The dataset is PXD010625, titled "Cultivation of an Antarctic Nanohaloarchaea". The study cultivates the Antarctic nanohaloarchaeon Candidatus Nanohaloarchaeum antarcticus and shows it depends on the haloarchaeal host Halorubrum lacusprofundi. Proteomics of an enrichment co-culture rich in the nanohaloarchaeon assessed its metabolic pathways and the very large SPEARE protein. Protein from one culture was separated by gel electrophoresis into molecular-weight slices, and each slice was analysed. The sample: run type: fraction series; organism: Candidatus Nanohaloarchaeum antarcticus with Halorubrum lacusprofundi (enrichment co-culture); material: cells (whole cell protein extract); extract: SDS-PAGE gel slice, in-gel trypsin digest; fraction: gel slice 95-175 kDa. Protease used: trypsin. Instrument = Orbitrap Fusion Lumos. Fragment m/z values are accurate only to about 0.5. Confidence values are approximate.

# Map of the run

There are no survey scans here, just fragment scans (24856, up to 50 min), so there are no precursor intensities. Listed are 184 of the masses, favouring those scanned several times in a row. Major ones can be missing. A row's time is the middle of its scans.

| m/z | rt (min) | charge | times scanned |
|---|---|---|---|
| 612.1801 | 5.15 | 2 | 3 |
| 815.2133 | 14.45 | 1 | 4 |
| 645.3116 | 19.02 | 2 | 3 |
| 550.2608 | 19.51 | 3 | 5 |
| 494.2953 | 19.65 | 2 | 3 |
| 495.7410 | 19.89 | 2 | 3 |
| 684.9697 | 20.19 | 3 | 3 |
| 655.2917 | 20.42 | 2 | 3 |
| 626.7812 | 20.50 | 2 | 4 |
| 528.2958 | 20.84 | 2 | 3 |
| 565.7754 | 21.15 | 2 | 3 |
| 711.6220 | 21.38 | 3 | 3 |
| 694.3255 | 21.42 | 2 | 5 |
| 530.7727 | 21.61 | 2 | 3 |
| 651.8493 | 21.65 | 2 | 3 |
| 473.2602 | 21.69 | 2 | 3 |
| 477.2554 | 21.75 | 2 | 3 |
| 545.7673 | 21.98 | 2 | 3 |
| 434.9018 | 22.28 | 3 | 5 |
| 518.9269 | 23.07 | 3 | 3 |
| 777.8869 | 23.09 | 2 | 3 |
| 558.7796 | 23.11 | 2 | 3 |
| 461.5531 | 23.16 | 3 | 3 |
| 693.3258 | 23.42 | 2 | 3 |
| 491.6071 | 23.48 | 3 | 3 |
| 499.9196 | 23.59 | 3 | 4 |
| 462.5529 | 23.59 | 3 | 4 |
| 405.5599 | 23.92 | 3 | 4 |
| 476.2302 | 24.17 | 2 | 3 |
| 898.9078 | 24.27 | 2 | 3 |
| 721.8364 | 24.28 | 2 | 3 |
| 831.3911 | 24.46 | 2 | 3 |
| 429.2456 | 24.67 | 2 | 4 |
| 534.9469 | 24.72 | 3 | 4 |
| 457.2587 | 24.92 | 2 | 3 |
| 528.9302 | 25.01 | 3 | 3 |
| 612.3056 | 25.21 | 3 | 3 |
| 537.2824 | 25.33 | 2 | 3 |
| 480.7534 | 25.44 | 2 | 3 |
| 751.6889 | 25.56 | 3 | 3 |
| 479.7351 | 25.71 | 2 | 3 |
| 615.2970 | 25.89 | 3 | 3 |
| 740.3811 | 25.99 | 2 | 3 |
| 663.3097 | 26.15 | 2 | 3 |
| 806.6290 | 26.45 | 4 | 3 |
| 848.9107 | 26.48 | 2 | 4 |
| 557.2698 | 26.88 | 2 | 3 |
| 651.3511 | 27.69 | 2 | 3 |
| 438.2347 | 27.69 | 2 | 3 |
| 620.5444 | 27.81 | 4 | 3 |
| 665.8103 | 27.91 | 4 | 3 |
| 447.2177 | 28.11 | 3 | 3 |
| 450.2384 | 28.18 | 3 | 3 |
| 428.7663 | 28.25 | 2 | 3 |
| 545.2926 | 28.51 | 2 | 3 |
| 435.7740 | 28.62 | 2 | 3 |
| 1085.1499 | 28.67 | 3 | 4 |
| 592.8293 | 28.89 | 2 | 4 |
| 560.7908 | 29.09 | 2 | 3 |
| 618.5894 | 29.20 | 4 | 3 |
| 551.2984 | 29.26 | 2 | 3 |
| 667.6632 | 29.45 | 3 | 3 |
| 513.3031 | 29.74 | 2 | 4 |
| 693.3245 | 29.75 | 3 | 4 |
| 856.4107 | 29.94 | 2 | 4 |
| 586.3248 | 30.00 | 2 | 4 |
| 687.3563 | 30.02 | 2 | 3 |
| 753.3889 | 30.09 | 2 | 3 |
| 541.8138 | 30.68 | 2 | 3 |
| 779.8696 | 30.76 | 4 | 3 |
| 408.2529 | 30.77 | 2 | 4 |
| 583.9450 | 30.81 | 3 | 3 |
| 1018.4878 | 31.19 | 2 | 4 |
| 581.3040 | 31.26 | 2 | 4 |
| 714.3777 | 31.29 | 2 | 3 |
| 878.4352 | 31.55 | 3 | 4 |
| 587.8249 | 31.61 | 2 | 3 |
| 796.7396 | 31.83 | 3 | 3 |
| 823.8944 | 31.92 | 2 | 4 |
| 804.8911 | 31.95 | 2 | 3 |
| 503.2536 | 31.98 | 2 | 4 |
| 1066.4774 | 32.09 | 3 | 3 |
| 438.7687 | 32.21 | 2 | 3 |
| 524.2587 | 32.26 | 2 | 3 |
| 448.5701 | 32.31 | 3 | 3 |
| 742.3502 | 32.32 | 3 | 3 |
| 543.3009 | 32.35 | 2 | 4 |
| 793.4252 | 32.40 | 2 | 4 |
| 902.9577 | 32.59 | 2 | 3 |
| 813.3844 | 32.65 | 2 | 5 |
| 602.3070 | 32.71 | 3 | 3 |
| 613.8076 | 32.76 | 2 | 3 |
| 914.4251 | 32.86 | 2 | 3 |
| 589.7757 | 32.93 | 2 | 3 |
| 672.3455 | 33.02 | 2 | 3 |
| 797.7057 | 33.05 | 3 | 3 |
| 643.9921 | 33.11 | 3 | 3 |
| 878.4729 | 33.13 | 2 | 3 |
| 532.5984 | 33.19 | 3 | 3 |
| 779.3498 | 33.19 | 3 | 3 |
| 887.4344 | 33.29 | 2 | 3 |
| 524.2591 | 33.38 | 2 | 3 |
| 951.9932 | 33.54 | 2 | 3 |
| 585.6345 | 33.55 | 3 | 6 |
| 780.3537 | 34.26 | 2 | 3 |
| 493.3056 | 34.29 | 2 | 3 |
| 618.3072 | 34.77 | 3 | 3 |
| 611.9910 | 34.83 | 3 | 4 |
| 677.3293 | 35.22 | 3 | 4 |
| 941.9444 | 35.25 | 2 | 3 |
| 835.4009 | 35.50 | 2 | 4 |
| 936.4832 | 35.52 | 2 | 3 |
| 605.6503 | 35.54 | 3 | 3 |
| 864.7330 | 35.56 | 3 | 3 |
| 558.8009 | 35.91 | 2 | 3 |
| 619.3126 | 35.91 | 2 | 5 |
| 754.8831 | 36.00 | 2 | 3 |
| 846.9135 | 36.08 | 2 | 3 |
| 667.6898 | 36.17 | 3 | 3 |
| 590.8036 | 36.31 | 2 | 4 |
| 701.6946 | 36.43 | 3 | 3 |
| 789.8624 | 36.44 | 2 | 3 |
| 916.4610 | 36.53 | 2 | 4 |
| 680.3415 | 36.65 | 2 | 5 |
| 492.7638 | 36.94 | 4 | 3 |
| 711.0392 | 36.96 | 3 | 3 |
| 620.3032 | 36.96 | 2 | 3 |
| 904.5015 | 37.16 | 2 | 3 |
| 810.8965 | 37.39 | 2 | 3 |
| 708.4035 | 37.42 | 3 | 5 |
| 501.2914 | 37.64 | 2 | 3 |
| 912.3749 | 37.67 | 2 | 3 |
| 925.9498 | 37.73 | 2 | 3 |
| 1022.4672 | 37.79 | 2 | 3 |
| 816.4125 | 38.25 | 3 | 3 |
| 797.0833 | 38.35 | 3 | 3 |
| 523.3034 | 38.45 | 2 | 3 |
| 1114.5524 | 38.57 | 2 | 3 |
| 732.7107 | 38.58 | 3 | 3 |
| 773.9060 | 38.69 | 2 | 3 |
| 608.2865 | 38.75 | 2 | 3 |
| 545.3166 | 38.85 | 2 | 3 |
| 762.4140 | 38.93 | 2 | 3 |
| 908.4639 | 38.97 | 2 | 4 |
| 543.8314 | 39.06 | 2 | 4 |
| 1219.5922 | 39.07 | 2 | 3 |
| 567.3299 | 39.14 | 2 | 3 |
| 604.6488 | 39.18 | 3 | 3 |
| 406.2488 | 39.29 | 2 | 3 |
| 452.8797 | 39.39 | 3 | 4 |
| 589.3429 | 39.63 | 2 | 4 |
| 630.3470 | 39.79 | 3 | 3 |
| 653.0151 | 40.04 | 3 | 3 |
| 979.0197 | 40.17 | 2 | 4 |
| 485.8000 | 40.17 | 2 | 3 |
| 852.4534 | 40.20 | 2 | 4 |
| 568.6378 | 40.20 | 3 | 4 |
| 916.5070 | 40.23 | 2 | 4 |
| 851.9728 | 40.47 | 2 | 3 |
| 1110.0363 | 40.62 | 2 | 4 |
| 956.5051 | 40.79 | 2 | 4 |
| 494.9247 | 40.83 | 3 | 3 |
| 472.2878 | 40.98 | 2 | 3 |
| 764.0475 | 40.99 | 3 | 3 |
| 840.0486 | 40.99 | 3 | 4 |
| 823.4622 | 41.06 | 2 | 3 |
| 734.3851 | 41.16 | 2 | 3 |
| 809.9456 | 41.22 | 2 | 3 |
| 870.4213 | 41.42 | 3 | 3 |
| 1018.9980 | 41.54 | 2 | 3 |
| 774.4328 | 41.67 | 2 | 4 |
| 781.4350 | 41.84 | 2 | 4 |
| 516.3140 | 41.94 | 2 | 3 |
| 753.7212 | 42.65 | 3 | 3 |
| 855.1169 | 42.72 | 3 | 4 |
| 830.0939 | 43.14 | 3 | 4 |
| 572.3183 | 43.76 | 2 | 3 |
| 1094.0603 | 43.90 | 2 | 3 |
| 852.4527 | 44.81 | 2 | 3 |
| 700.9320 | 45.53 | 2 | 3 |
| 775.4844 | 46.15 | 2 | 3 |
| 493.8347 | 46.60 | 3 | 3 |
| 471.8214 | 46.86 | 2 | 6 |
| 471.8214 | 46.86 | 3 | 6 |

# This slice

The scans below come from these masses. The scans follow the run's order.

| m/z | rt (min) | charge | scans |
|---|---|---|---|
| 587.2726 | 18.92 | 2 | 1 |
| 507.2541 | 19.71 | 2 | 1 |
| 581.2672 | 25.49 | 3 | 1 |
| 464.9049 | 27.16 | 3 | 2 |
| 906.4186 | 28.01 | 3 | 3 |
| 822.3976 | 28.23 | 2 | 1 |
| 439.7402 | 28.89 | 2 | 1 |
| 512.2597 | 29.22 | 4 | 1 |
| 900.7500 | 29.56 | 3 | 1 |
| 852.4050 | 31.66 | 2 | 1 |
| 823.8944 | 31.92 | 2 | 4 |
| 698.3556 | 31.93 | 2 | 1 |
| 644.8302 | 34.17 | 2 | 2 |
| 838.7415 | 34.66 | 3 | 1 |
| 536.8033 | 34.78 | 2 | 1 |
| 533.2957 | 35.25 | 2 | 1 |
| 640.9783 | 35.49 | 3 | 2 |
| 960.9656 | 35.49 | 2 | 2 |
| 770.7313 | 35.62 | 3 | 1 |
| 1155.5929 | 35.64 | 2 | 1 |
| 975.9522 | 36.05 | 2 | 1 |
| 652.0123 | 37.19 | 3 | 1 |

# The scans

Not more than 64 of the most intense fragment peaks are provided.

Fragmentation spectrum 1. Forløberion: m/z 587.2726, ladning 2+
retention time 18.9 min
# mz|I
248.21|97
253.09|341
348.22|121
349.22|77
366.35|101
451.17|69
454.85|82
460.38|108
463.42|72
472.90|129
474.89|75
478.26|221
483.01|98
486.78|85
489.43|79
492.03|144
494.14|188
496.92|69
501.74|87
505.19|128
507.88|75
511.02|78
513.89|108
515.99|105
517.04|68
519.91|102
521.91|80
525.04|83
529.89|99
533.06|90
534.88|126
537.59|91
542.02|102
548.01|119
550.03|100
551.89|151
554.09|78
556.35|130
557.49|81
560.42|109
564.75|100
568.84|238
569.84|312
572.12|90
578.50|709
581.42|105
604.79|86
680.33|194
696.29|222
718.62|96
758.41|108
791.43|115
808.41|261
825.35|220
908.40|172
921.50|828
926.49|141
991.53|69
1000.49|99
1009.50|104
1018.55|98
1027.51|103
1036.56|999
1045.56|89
Proposed sequence: HDLQSDETTK
Confidence in the match: high
Explained peaks: 248.21 [y(2)], 253.09 [b(2)], 348.22 [b(3)-H2O], 478.26 [y(4)], 494.14 [b(4)], 578.50 [precursor-H2O++], 581.42 [b(5)], 680.33 [y(6)], 696.29 [b(6)], 808.41 [y(7)], 825.35 [b(7)], 908.40 [b(8)-H2O], 921.50 [y(8)], 926.49 [b(8)], 1009.50 [b(9)-H2O], 1027.51 [b(9)], 1036.56 [y(9)]

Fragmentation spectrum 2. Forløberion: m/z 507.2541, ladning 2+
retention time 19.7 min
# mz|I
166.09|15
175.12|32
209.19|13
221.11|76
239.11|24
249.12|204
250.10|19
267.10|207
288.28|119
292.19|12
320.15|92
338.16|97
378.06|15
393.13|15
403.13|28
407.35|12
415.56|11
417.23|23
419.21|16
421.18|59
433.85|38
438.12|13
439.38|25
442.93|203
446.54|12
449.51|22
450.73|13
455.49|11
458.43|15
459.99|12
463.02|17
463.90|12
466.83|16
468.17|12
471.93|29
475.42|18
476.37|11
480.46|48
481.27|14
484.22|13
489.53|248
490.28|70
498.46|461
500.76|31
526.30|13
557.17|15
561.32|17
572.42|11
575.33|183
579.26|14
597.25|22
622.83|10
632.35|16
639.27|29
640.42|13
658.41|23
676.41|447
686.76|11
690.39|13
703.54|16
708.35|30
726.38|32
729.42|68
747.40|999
Proposed sequence: EHATSAEIR
Confidence in the match: high
Explained peaks: 175.12 [y(1)], 239.11 [a(2)], 249.12 [b(2)-H2O], 267.10 [b(2)], 288.28 [y(2) or y(5)++], 320.15 [b(3)-H2O], 338.16 [b(3)], 417.23 [y(3)], 421.18 [b(4)-H2O], 442.93 [y(8)++], 498.46 [precursor-H2O++], 575.33 [y(5)], 597.25 [b(6)], 658.41 [y(6)-H2O], 676.41 [y(6)], 708.35 [b(7)-H2O], 726.38 [b(7)], 729.42 [y(7)-H2O], 747.40 [y(7)]

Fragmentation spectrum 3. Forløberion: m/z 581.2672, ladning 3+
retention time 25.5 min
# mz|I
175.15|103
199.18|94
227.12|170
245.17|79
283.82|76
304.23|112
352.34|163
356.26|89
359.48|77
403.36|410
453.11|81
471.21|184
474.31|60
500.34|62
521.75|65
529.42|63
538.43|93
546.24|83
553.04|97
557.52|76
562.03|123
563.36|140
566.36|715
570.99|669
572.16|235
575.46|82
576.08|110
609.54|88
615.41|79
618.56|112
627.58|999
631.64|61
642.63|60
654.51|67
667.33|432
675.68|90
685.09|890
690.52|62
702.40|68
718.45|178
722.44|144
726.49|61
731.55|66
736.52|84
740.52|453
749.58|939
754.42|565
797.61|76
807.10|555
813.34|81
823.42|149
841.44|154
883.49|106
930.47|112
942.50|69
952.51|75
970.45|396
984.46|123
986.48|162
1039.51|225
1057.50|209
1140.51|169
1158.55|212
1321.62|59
Proposed sequence: EDEDLRTESTYVER
Confidence in the match: high
Explained peaks: 175.15 [y(1)], 227.12 [b(2)-H2O], 245.17 [b(2)], 283.82 [y(4)++], 304.23 [y(2)], 356.26 [b(3)-H2O], 403.36 [y(3)], 471.21 [b(4)-H2O], 529.42 [b(9)-H2O++], 538.43 [b(9)++ or y(13)+++], 562.03 [y(9)-H2O++], 566.36 [y(4)], 570.99 [y(9)++], 575.46 [precursor-H2O+++], 618.56 [y(10)-H2O++], 627.58 [y(10)++], 667.33 [y(5)], 685.09 [y(11)++], 736.52 [y(6)-H2O], 740.52 [y(12)-H2O++ or b(6)-H2O], 749.58 [y(12)++], 754.42 [y(6)], 807.10 [y(13)++], 841.44 [b(7)-H2O], 883.49 [y(7)], 970.45 [b(8)-H2O], 984.46 [y(8)], 1057.50 [b(9)-H2O], 1140.51 [y(9)], 1158.55 [b(10)-H2O], 1321.62 [b(11)-H2O]

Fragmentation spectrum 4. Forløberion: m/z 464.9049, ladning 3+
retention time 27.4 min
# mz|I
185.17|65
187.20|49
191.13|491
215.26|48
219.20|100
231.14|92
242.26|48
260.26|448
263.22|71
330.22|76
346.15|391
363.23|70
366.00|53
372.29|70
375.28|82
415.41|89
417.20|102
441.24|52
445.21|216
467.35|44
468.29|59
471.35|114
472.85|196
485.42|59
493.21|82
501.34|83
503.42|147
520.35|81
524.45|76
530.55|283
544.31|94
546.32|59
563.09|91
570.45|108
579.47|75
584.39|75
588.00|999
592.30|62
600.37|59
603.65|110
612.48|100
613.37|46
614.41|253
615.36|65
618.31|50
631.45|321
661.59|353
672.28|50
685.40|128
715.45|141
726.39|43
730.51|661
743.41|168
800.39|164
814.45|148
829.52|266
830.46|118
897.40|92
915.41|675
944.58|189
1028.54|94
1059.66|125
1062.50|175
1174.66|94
Proposed sequence: AFDDDVVQKDIK
Confidence in the match: high
Explained peaks: 191.13 [a(2)], 219.20 [b(2)], 242.26 [y(2)-H2O], 260.26 [y(2)], 366.00 [y(6)++], 375.28 [y(3)], 415.41 [y(7)++], 472.85 [y(8)++], 485.42 [y(4)-H2O], 503.42 [y(4)], 530.55 [y(9)++], 546.32 [b(5)-H2O], 588.00 [y(10)++], 614.41 [y(5)-NH3], 615.36 [y(5)-NH3 iso1], 631.45 [y(5)], 661.59 [y(11)++], 730.51 [y(6)], 829.52 [y(7)], 830.46 [y(7) iso1], 944.58 [y(8)], 1059.66 [y(9)], 1174.66 [y(10)]

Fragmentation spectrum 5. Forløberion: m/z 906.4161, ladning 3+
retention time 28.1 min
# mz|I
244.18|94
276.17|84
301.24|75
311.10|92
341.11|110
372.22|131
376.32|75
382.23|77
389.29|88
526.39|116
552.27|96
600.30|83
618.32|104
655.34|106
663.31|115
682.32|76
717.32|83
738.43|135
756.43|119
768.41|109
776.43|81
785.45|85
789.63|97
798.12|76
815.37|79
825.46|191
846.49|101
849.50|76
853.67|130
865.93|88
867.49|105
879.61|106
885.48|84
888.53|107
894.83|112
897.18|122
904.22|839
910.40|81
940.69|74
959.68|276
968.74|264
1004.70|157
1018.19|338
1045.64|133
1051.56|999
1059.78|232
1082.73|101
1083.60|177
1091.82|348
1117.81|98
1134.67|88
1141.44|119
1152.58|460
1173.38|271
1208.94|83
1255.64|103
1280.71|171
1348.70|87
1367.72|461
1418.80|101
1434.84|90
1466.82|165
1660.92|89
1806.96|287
Proposed sequence: GAGDAYM(ox)VEPDQVSKTPESGEYIEK selected as M+1
Confidence in the match: high
Explained peaks: 276.17 [y(2)], 301.24 [b(4)], 372.22 [b(5)], 389.29 [y(3)], 526.39 [y(9)++ or y(14)-H2O+++], 552.27 [y(4)], 663.31 [y(5)-H2O], 682.32 [b(7)], 738.43 [y(6)], 798.12 [y(14)++], 825.46 [y(7)], 846.49 [y(15)-H2O++], 904.22 [y(16)++], 910.40 [b(9)], 959.68 [y(17)-H2O++], 968.74 [y(17)++], 1018.19 [y(18)++], 1051.56 [y(9)], 1082.73 [y(19)-H2O++ or b(21)++], 1091.82 [y(19)++], 1134.67 [y(10)-H2O], 1152.58 [y(10)], 1173.38 [y(20)++], 1208.94 [y(21)++], 1280.71 [y(11)], 1367.72 [y(12)], 1466.82 [y(13)], 1806.96 [y(16)]

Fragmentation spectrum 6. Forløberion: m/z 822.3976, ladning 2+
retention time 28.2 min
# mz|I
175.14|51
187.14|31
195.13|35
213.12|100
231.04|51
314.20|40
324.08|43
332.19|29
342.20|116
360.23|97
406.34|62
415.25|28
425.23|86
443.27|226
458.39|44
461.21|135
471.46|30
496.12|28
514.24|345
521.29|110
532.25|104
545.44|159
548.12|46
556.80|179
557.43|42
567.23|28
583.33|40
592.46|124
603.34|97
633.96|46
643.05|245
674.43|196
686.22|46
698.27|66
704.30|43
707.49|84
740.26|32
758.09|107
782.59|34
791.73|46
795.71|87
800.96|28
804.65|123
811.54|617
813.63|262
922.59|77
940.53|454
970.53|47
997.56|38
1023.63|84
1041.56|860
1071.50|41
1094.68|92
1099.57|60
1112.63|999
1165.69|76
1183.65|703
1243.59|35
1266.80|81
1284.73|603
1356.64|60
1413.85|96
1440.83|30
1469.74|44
Proposed sequence: (ac)-STETAATEHESGLLR
Confidence in the match: high
Explained peaks: 175.14 [y(1)], 213.12 [b(2)-H2O], 231.04 [b(2)], 332.19 [a(3)], 342.20 [b(3)-H2O], 360.23 [b(3)], 406.34 [y(7)++], 443.27 [b(4)-H2O], 458.39 [y(4)], 461.21 [b(4)], 514.24 [b(5)-H2O], 521.29 [y(9)++], 532.25 [b(5)], 545.44 [y(5)], 556.80 [y(10)++], 583.33 [y(11)-H2O++], 592.46 [y(11)++], 603.34 [b(6)], 633.96 [y(12)-H2O++], 643.05 [y(12)++], 674.43 [y(6)], 686.22 [b(7)-H2O], 704.30 [b(7)], 707.49 [y(13)++], 758.09 [y(14)++], 811.54 [y(7)], 813.63 [precursor-H2O++], 922.59 [y(8)-H2O], 940.53 [y(8)], 970.53 [b(9)], 1023.63 [y(9)-H2O], 1041.56 [y(9)], 1071.50 [a(10)], 1094.68 [y(10)-H2O], 1099.57 [b(10)], 1112.63 [y(10)], 1165.69 [y(11)-H2O], 1183.65 [y(11)], 1243.59 [b(12)], 1284.73 [y(12)], 1356.64 [b(13)], 1413.85 [y(13)], 1469.74 [b(14)]

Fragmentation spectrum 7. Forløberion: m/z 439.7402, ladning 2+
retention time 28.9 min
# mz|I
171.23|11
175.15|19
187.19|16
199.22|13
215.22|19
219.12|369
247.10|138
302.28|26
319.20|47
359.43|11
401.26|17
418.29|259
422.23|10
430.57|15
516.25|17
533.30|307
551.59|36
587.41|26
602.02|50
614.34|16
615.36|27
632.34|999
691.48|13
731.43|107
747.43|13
Proposed sequence: FVVDVSGR
Confidence in the match: high
Explained peaks: 175.15 [y(1)], 219.12 [a(2)], 247.10 [b(2)], 302.28 [y(3)-NH3], 319.20 [y(3)], 418.29 [y(4)], 533.30 [y(5)], 615.36 [y(6)-NH3], 632.34 [y(6)], 731.43 [y(7)]

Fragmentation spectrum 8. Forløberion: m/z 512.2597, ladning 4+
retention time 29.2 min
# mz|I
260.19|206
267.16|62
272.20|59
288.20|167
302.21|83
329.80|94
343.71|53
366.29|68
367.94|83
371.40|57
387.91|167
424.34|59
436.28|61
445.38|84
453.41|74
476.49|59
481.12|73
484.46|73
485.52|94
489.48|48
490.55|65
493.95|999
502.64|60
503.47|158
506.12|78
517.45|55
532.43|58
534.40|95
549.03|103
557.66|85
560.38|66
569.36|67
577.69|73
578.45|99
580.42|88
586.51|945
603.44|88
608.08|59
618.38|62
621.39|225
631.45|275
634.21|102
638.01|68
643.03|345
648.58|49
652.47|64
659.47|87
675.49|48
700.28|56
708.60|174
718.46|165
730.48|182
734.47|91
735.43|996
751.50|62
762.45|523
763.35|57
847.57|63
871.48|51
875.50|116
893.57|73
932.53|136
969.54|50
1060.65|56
Proposed sequence: FDRLVMIGQPDQEGRER
Confidence in the match: high
Explained peaks: 329.80 [y(8)+++], 387.91 [y(6)++], 445.38 [y(7)++], 493.95 [y(8)++], 517.45 [y(4)], 532.43 [b(4)], 549.03 [y(9)-H2O++], 557.66 [y(9)++], 586.51 [y(10)++], 603.44 [a(5)], 631.45 [b(5)], 643.03 [y(11)++], 708.60 [y(12)++], 734.47 [a(6)], 762.45 [b(6)], 763.35 [b(6) iso1], 871.48 [y(7)-H2O], 875.50 [b(7)], 932.53 [b(8)], 1060.65 [b(9)]

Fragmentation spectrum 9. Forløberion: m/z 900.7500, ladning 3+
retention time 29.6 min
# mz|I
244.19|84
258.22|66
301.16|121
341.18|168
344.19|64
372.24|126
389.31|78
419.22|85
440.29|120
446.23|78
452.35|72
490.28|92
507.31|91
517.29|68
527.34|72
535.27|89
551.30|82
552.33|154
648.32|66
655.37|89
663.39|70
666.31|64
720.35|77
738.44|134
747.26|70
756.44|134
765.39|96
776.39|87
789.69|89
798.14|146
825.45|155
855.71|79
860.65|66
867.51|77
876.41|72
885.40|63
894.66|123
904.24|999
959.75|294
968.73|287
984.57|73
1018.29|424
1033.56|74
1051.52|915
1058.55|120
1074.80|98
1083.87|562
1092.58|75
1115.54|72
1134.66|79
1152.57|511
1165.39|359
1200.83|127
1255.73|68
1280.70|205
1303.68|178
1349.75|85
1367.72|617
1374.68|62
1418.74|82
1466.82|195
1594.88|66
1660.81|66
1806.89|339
Proposed sequence: GAGDAYMVEPDQVSKTPESGEYIEK
Confidence in the match: high
Explained peaks: 258.22 [y(2)-H2O], 301.16 [b(4)], 341.18 [y(5)++], 344.19 [a(5)], 372.24 [b(5)], 389.31 [y(3)], 507.31 [a(6)], 517.29 [b(6)-H2O], 535.27 [b(6)], 552.33 [y(4)], 648.32 [b(7)-H2O], 663.39 [y(5)-H2O], 666.31 [b(7)], 720.35 [y(6)-H2O], 738.44 [y(6)], 765.39 [b(8)], 798.14 [y(14)++], 825.45 [y(7)], 855.71 [y(15)++], 876.41 [b(9)-H2O], 904.24 [y(16)++], 959.75 [y(17)-H2O++], 968.73 [y(17)++], 1018.29 [y(18)++], 1033.56 [y(9)-H2O], 1051.52 [y(9)], 1074.80 [y(19)-H2O++ or b(21)++], 1083.87 [y(19)++], 1134.66 [y(10)-H2O], 1152.57 [y(10)], 1165.39 [y(20)++], 1200.83 [y(21)++], 1280.70 [y(11)], 1349.75 [y(12)-H2O], 1367.72 [y(12)], 1466.82 [y(13)], 1594.88 [y(14)], 1806.89 [y(16)]

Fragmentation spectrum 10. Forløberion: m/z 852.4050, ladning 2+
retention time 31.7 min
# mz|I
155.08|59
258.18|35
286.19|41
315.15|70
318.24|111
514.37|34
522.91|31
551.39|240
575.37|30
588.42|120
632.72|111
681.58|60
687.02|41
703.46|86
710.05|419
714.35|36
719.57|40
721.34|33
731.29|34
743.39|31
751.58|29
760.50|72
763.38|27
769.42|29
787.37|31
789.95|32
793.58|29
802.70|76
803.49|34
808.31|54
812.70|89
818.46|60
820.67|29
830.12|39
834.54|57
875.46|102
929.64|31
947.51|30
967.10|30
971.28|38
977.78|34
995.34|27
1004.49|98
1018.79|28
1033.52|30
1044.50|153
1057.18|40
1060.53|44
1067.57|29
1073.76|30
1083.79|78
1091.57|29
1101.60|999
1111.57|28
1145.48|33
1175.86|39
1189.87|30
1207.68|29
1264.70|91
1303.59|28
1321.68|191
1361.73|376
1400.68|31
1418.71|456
Proposed sequence: VWPGYPEDD(cam)GTGVVR
Confidence in the match: low
Close rivals: VWPGYPED(cam)DGTGVVR (very low); VWPGYPE(cam)DDGTGVVR (very low)
The peaks do not settle the modification site.
Explained peaks (top candidate): 258.18 [a(2)], 286.19 [b(2)], 514.37 [y(5)-NH3], 551.39 [y(10)++], 575.37 [a(5)], 588.42 [y(6)], 632.72 [y(11)++], 710.05 [y(13)++], 743.39 [y(7)-NH3], 760.50 [y(7)], 875.46 [y(8)], 1004.49 [y(9)], 1101.60 [y(10)], 1264.70 [y(11)], 1321.68 [y(12)], 1400.68 [y(13)-H2O], 1418.71 [y(13)]

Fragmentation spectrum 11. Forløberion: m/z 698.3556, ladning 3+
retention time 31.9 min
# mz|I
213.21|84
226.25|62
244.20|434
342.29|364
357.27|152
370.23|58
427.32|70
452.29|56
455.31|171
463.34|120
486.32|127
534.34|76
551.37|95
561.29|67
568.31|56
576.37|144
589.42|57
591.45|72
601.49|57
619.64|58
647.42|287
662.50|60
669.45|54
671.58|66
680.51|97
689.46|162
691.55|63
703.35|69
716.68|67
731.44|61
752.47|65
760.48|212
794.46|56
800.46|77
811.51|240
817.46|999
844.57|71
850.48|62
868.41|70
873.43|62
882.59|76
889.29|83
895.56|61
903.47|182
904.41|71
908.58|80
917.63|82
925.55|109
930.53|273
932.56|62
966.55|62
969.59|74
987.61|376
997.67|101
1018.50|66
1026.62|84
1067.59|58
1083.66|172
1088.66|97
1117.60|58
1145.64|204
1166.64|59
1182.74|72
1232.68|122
Proposed sequence: no reliable match

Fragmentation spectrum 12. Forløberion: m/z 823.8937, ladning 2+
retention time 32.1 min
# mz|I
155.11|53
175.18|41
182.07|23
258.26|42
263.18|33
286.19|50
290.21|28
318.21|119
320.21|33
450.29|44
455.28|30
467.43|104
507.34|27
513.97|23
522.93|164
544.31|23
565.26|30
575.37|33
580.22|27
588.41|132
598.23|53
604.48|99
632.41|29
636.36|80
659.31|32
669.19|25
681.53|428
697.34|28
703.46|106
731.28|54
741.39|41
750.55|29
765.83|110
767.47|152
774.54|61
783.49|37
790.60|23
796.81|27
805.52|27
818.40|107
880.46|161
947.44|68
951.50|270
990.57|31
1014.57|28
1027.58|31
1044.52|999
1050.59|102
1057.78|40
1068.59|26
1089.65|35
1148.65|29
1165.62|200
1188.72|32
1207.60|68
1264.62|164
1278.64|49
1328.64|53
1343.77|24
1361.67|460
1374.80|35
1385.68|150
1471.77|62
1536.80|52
Proposed sequence: VWPGYPEDDGTGVVR
Confidence in the match: high
Explained peaks: 175.18 [y(1)], 258.26 [a(2)], 286.19 [b(2)], 522.93 [y(10)++], 575.37 [a(5)], 588.41 [y(6)], 604.48 [y(11)++], 681.53 [y(13)++], 703.46 [y(7)], 774.54 [y(14)++], 818.40 [y(8)], 947.44 [y(9)], 1027.58 [y(10)-NH3], 1044.52 [y(10)], 1207.60 [y(11)], 1264.62 [y(12)], 1343.77 [y(13)-H2O], 1361.67 [y(13)]

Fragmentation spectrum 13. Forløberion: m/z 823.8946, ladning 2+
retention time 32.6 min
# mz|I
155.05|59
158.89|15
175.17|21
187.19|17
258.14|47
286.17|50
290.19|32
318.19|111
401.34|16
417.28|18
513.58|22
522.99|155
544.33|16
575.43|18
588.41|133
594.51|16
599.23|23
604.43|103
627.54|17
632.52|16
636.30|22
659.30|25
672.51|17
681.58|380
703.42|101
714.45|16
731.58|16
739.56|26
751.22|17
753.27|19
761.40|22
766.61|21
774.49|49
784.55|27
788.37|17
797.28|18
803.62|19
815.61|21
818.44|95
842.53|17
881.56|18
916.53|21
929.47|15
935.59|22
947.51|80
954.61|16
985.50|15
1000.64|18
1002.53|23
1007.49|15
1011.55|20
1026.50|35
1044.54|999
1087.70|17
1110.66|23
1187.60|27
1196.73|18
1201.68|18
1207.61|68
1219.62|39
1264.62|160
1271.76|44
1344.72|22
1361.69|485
The same precursor as scan 12 and at about the same time. Recurring here: scan 12's y(10), y(10)++, y(11), y(11)++, y(12), y(13), y(13)++ and y(14)++.
Proposed sequence: VWPGYPEDDGTGVVR
Confidence in the match: high
Explained peaks: 175.17 [y(1)], 258.14 [a(2)], 286.17 [b(2)], 522.99 [y(10)++], 588.41 [y(6)], 604.43 [y(11)++], 681.58 [y(13)++], 703.42 [y(7)], 774.49 [y(14)++], 818.44 [y(8)], 916.53 [a(8)], 947.51 [y(9)], 1026.50 [y(10)-H2O], 1044.54 [y(10)], 1207.61 [y(11)], 1264.62 [y(12)], 1344.72 [y(13)-NH3], 1361.69 [y(13)]

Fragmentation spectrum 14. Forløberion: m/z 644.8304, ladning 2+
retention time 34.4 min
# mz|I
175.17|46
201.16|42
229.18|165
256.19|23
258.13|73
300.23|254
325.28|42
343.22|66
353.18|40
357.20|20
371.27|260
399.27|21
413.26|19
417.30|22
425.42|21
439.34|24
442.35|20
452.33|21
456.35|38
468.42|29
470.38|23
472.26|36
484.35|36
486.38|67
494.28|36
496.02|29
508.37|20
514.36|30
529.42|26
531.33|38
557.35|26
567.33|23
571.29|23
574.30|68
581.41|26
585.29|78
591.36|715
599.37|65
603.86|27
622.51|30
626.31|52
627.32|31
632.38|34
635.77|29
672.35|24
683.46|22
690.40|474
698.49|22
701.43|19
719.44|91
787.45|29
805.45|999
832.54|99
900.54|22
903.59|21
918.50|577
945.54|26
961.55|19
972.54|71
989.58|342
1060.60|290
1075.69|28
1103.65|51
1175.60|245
Proposed sequence: IDAAIDVPGFDR
Confidence in the match: high
Explained peaks: 175.17 [y(1)], 201.16 [a(2)], 229.18 [b(2)], 300.23 [b(3)], 343.22 [a(4)], 353.18 [b(4)-H2O], 371.27 [b(4)], 456.35 [a(5)], 484.35 [b(5)], 494.28 [y(4)], 574.30 [y(5)-NH3], 581.41 [b(6)-H2O], 591.36 [y(5)], 599.37 [b(6)], 672.35 [y(6)-H2O], 690.40 [y(6)], 698.49 [b(7)], 787.45 [y(7)-H2O], 805.45 [y(7)], 900.54 [y(8)-H2O], 918.50 [y(8)], 972.54 [y(9)-NH3], 989.58 [y(9)], 1060.60 [y(10)], 1175.60 [y(11)]

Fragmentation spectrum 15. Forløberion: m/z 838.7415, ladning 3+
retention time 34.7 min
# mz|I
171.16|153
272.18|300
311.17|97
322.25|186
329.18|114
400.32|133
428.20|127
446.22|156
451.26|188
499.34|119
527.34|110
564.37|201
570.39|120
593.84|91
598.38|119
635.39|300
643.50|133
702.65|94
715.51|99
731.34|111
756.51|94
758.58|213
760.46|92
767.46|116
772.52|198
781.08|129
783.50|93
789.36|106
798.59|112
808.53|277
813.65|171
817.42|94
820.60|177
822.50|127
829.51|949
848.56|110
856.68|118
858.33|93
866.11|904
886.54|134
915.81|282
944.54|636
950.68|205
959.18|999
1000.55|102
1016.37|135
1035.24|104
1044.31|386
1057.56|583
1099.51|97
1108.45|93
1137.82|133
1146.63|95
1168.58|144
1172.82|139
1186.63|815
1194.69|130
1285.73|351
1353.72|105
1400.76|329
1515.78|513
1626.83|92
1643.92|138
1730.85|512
Proposed sequence: VAAGEGISVSQDDVELDGHAIEFR
Confidence in the match: high
Explained peaks: 171.16 [b(2)], 322.25 [y(2)], 400.32 [a(5)], 428.20 [b(5)], 451.26 [y(3)], 564.37 [y(4)], 570.39 [a(7)], 593.84 [y(10)++], 598.38 [b(7)], 635.39 [y(5)], 643.50 [y(11)++], 756.51 [a(9)], 758.58 [y(13)++], 772.52 [y(6)], 813.65 [y(14)-H2O++], 822.50 [y(14)++], 829.51 [y(7)], 866.11 [y(15)++], 915.81 [y(16)++], 944.54 [y(8)], 959.18 [y(17)++], 1035.24 [y(19)-H2O++], 1044.31 [y(19)++], 1057.56 [y(9)], 1108.45 [y(20)++], 1168.58 [y(10)-H2O], 1172.82 [y(22)++], 1186.63 [y(10)], 1285.73 [y(11)], 1400.76 [y(12)], 1515.78 [y(13)], 1626.83 [y(14)-NH3], 1643.92 [y(14)], 1730.85 [y(15)]

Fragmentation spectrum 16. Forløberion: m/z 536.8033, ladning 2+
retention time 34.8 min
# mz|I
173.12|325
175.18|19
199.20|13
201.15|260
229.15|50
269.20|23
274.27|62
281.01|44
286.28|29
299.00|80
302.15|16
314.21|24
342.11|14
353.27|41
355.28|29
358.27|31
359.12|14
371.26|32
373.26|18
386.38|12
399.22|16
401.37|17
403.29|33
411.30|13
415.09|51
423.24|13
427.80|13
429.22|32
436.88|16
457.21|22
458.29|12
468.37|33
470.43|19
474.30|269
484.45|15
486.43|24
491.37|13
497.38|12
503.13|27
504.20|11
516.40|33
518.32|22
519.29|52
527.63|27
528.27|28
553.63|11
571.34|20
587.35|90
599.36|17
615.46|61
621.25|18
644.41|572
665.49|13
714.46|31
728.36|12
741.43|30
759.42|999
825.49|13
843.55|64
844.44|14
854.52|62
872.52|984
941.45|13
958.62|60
Proposed sequence: SLLDGIAEVR
Confidence in the match: high
Explained peaks: 173.12 [a(2)], 201.15 [b(2)], 274.27 [y(2)], 286.28 [a(3)], 314.21 [b(3)], 403.29 [y(3)], 429.22 [b(4)], 457.21 [y(4)-NH3], 468.37 [b(5)-H2O], 474.30 [y(4)], 486.43 [b(5)], 587.35 [y(5)], 644.41 [y(6)], 741.43 [y(7)-H2O], 759.42 [y(7)], 854.52 [y(8)-H2O], 872.52 [y(8)]

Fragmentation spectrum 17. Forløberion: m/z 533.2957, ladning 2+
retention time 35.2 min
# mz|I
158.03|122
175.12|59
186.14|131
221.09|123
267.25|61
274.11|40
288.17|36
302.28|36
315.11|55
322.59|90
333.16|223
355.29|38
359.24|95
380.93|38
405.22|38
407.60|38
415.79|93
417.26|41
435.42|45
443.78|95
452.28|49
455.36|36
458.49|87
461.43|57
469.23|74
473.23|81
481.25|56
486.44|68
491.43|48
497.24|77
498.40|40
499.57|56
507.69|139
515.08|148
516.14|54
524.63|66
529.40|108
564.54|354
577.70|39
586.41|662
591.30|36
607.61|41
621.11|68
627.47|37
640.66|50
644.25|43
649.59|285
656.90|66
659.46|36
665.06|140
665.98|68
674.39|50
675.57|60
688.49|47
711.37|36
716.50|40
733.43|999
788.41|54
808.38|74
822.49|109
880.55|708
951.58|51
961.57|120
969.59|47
Proposed sequence: NAFFGAVALR
Confidence in the match: high
Explained peaks: 158.03 [a(2) or y(1)-NH3], 175.12 [y(1)], 186.14 [b(2)], 288.17 [y(2)], 315.11 [b(3)-H2O], 333.16 [b(3)], 359.24 [y(3)], 452.28 [a(4)], 458.49 [y(4)], 529.40 [y(5)], 586.41 [y(6)], 591.30 [b(6)-NH3], 716.50 [y(7)-NH3], 733.43 [y(7)], 880.55 [y(8)], 951.58 [y(9)]

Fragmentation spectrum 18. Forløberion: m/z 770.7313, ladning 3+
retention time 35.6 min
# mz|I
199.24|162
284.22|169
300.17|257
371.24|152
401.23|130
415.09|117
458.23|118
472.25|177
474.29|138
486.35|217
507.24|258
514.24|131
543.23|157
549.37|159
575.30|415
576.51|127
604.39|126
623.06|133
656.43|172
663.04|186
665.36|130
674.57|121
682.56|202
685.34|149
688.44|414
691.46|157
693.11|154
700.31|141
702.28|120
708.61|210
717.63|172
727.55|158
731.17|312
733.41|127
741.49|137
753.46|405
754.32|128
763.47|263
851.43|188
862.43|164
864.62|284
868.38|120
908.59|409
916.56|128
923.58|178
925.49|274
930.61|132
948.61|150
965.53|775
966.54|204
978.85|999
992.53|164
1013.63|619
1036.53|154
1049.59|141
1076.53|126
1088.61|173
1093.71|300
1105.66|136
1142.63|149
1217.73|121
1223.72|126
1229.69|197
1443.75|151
Proposed sequence: LIGAPPGYVGYEQGGYLTEAVR
Confidence in the match: high
Explained peaks: 199.24 [a(2)], 284.22 [b(3)], 474.29 [y(4)], 549.37 [b(6)], 575.30 [y(5)], 688.44 [y(6)], 693.11 [b(14)-H2O++ or y(12)++], 741.49 [a(8)], 851.43 [y(7)], 868.38 [b(17)++ or b(9)], 908.59 [y(8)], 925.49 [b(10)], 965.53 [y(9)], 966.54 [y(9) iso1], 978.85 [y(18)++], 1076.53 [y(10)-NH3], 1088.61 [b(11)], 1093.71 [y(10)], 1217.73 [b(12)]

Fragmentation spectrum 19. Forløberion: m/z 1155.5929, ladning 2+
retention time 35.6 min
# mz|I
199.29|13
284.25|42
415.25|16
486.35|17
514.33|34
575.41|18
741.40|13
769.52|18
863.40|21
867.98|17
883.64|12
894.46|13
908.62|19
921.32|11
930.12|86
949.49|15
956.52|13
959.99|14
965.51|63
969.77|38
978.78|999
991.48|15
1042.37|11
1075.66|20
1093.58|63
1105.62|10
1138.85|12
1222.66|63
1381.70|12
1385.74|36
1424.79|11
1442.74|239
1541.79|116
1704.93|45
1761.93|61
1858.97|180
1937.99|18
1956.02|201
Same neutral mass as scan 18, at another charge and at about the same time. Recurring here: that scan's b(3), y(5), y(9), y(10) and y(18)++.
Proposed sequence: LIGAPPGYVGYEQGGYLTEAVR
Confidence in the match: high
Explained peaks: 199.29 [a(2)], 284.25 [b(3)], 575.41 [y(5)], 769.52 [b(8)], 930.12 [y(17)++], 965.51 [y(9)], 969.77 [y(18)-H2O++], 978.78 [y(18)++], 1075.66 [y(10)-H2O], 1093.58 [y(10)], 1222.66 [y(11)], 1424.79 [y(13)-H2O], 1442.74 [y(13)], 1541.79 [y(14)], 1704.93 [y(15)], 1761.93 [y(16)], 1858.97 [y(17)], 1956.02 [y(18)]

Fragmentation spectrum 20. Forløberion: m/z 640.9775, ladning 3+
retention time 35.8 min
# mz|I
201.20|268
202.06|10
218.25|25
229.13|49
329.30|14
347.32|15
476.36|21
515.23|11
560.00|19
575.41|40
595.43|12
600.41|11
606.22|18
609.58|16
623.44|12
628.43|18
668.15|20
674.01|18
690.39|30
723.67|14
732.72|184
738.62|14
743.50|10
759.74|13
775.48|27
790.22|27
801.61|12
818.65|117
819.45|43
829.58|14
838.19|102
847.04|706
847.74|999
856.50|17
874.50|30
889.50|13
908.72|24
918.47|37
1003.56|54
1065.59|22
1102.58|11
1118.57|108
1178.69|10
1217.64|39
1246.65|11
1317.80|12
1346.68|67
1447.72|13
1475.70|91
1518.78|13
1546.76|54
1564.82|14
Proposed sequence: DIGGDERIFVEDVEEAK
Confidence in the match: high
Explained peaks: 201.20 [a(2) or y(2)-NH3], 218.25 [y(2)], 229.13 [b(2)], 476.36 [y(4)], 575.41 [y(5)], 690.39 [y(6)], 732.72 [y(12)++], 790.22 [y(13)++], 818.65 [y(14)++], 819.45 [y(7)], 838.19 [y(15)-H2O++], 847.04 [y(15)++], 856.50 [b(8)], 918.47 [y(8)], 1003.56 [b(9)], 1065.59 [y(9)], 1102.58 [b(10)], 1178.69 [y(10)], 1346.68 [b(12)]

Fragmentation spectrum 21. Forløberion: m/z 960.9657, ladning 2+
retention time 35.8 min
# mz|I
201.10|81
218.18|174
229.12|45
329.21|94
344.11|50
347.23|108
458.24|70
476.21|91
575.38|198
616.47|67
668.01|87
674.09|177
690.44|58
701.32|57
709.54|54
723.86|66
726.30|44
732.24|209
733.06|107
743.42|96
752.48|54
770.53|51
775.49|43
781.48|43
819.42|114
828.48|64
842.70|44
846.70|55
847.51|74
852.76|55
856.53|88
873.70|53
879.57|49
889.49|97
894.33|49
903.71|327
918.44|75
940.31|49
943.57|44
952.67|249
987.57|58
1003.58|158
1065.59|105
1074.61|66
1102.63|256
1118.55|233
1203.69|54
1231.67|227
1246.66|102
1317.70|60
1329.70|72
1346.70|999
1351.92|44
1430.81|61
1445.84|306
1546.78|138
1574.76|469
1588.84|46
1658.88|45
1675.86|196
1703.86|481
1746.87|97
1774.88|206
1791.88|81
Same neutral mass as scan 20, in a different charge state and at about the same time. Shared peaks include scan 20's y(2), y(4), y(5), y(6), y(7), y(8), y(9) and y(12)++.
Proposed sequence: DIGGDERIFVEDVEEAK
Confidence in the match: high
Explained peaks: 201.10 [a(2) or y(2)-NH3], 218.18 [y(2)], 229.12 [b(2)], 329.21 [y(3)-H2O], 347.23 [y(3)], 476.21 [y(4)], 575.38 [y(5)], 616.47 [b(11)++], 668.01 [y(11)++], 674.09 [b(12)++], 690.44 [y(6)], 726.30 [b(7)-NH3], 732.24 [y(12)++], 743.42 [b(7)], 819.42 [y(7)], 828.48 [a(8)], 856.53 [b(8)], 903.71 [y(16)++], 918.44 [y(8)], 1003.58 [b(9)], 1065.59 [y(9)], 1074.61 [a(10)], 1102.63 [b(10)], 1203.69 [a(11)], 1231.67 [b(11)], 1317.70 [y(11)-NH3], 1329.70 [b(12)-NH3], 1346.70 [b(12)], 1445.84 [b(13)], 1546.78 [a(14)], 1574.76 [b(14)], 1675.86 [y(15)-NH3 or a(15)], 1703.86 [b(15)], 1746.87 [a(16)], 1774.88 [b(16)]

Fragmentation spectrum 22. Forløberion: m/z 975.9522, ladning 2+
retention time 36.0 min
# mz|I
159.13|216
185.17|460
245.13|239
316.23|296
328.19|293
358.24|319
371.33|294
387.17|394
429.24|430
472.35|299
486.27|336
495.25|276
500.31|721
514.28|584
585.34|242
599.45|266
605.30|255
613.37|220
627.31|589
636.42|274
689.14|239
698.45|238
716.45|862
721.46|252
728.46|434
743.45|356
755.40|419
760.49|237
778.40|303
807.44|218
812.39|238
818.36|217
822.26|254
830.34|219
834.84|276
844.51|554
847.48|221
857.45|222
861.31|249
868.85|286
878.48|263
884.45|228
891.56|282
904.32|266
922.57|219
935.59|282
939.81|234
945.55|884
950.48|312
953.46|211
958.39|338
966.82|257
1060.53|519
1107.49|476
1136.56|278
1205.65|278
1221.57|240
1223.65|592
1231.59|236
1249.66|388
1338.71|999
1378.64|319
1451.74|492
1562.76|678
Proposed sequence: IAADEIDYDTKPDDWLA
Confidence in the match: high
Explained peaks: 159.13 [Imm-W], 185.17 [b(2)], 371.33 [b(4) or y(3)-H2O], 472.35 [a(5)], 486.27 [y(4)-H2O], 500.31 [b(5)], 585.34 [a(6)], 613.37 [b(6)], 698.45 [y(6)-H2O], 716.45 [y(6)], 728.46 [b(7)], 844.51 [y(7)], 891.56 [b(8)], 945.55 [y(8)], 966.82 [precursor-H2O++], 1060.53 [y(9)], 1107.49 [b(10)], 1205.65 [y(10)-H2O], 1223.65 [y(10)], 1338.71 [y(11)], 1451.74 [y(12)], 1562.76 [b(14)]

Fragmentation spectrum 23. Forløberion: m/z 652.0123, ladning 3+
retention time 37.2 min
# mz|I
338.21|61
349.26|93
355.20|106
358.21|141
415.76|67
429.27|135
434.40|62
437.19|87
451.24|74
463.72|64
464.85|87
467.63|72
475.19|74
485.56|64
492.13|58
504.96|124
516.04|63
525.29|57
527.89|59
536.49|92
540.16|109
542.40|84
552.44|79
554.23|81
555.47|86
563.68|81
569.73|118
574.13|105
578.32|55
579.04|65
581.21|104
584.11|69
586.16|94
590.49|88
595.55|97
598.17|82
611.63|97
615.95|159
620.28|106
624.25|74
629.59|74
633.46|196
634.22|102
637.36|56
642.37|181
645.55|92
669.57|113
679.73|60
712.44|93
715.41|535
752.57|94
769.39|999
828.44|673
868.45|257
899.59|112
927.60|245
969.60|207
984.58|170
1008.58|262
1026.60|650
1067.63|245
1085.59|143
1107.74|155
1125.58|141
Proposed sequence: DRVNTELVGTVGNFLYR selected as M+1
Confidence in the match: high
Explained peaks: 338.21 [y(2)], 358.21 [b(6)++], 451.24 [y(3)], 485.56 [y(8)++], 504.96 [y(9)-H2O++], 563.68 [y(10)++], 669.57 [b(13)-H2O++], 712.44 [y(5)], 715.41 [b(6)], 769.39 [y(6)], 828.44 [b(7)], 868.45 [y(7)], 927.60 [b(8)], 969.60 [y(8)], 984.58 [b(9)], 1008.58 [y(9)-H2O], 1026.60 [y(9)], 1067.63 [b(10)-H2O], 1085.59 [b(10)], 1125.58 [y(10)]

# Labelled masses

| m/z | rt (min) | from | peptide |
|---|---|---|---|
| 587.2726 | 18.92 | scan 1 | HDLQSDETTK |
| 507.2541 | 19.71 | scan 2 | EHATSAEIR |
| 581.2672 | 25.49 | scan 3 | EDEDLRTESTYVER |
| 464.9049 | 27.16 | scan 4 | AFDDDVVQKDIK |
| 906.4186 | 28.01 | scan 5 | GAGDAYM(ox)VEPDQVSKTPESGEYIEK selected as M+1 |
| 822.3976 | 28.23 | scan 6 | (ac)-STETAATEHESGLLR |
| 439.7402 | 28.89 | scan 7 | FVVDVSGR |
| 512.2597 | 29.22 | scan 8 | FDRLVMIGQPDQEGRER |
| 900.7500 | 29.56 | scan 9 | GAGDAYMVEPDQVSKTPESGEYIEK |
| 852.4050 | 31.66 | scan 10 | VWPGYPEDD(cam)GTGVVR (uncertain) |
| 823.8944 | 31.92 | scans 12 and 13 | VWPGYPEDDGTGVVR |
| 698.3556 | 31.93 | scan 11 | unassigned |
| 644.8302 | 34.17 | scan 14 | IDAAIDVPGFDR |
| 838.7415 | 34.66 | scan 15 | VAAGEGISVSQDDVELDGHAIEFR |
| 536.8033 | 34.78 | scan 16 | SLLDGIAEVR |
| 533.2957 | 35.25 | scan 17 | NAFFGAVALR |
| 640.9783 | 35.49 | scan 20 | DIGGDERIFVEDVEEAK |
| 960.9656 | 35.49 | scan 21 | DIGGDERIFVEDVEEAK |
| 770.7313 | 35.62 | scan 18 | LIGAPPGYVGYEQGGYLTEAVR |
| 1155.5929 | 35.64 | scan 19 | LIGAPPGYVGYEQGGYLTEAVR |
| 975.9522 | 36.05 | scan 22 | IAADEIDYDTKPDDWLA |
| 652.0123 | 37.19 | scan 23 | DRVNTELVGTVGNFLYR selected as M+1 |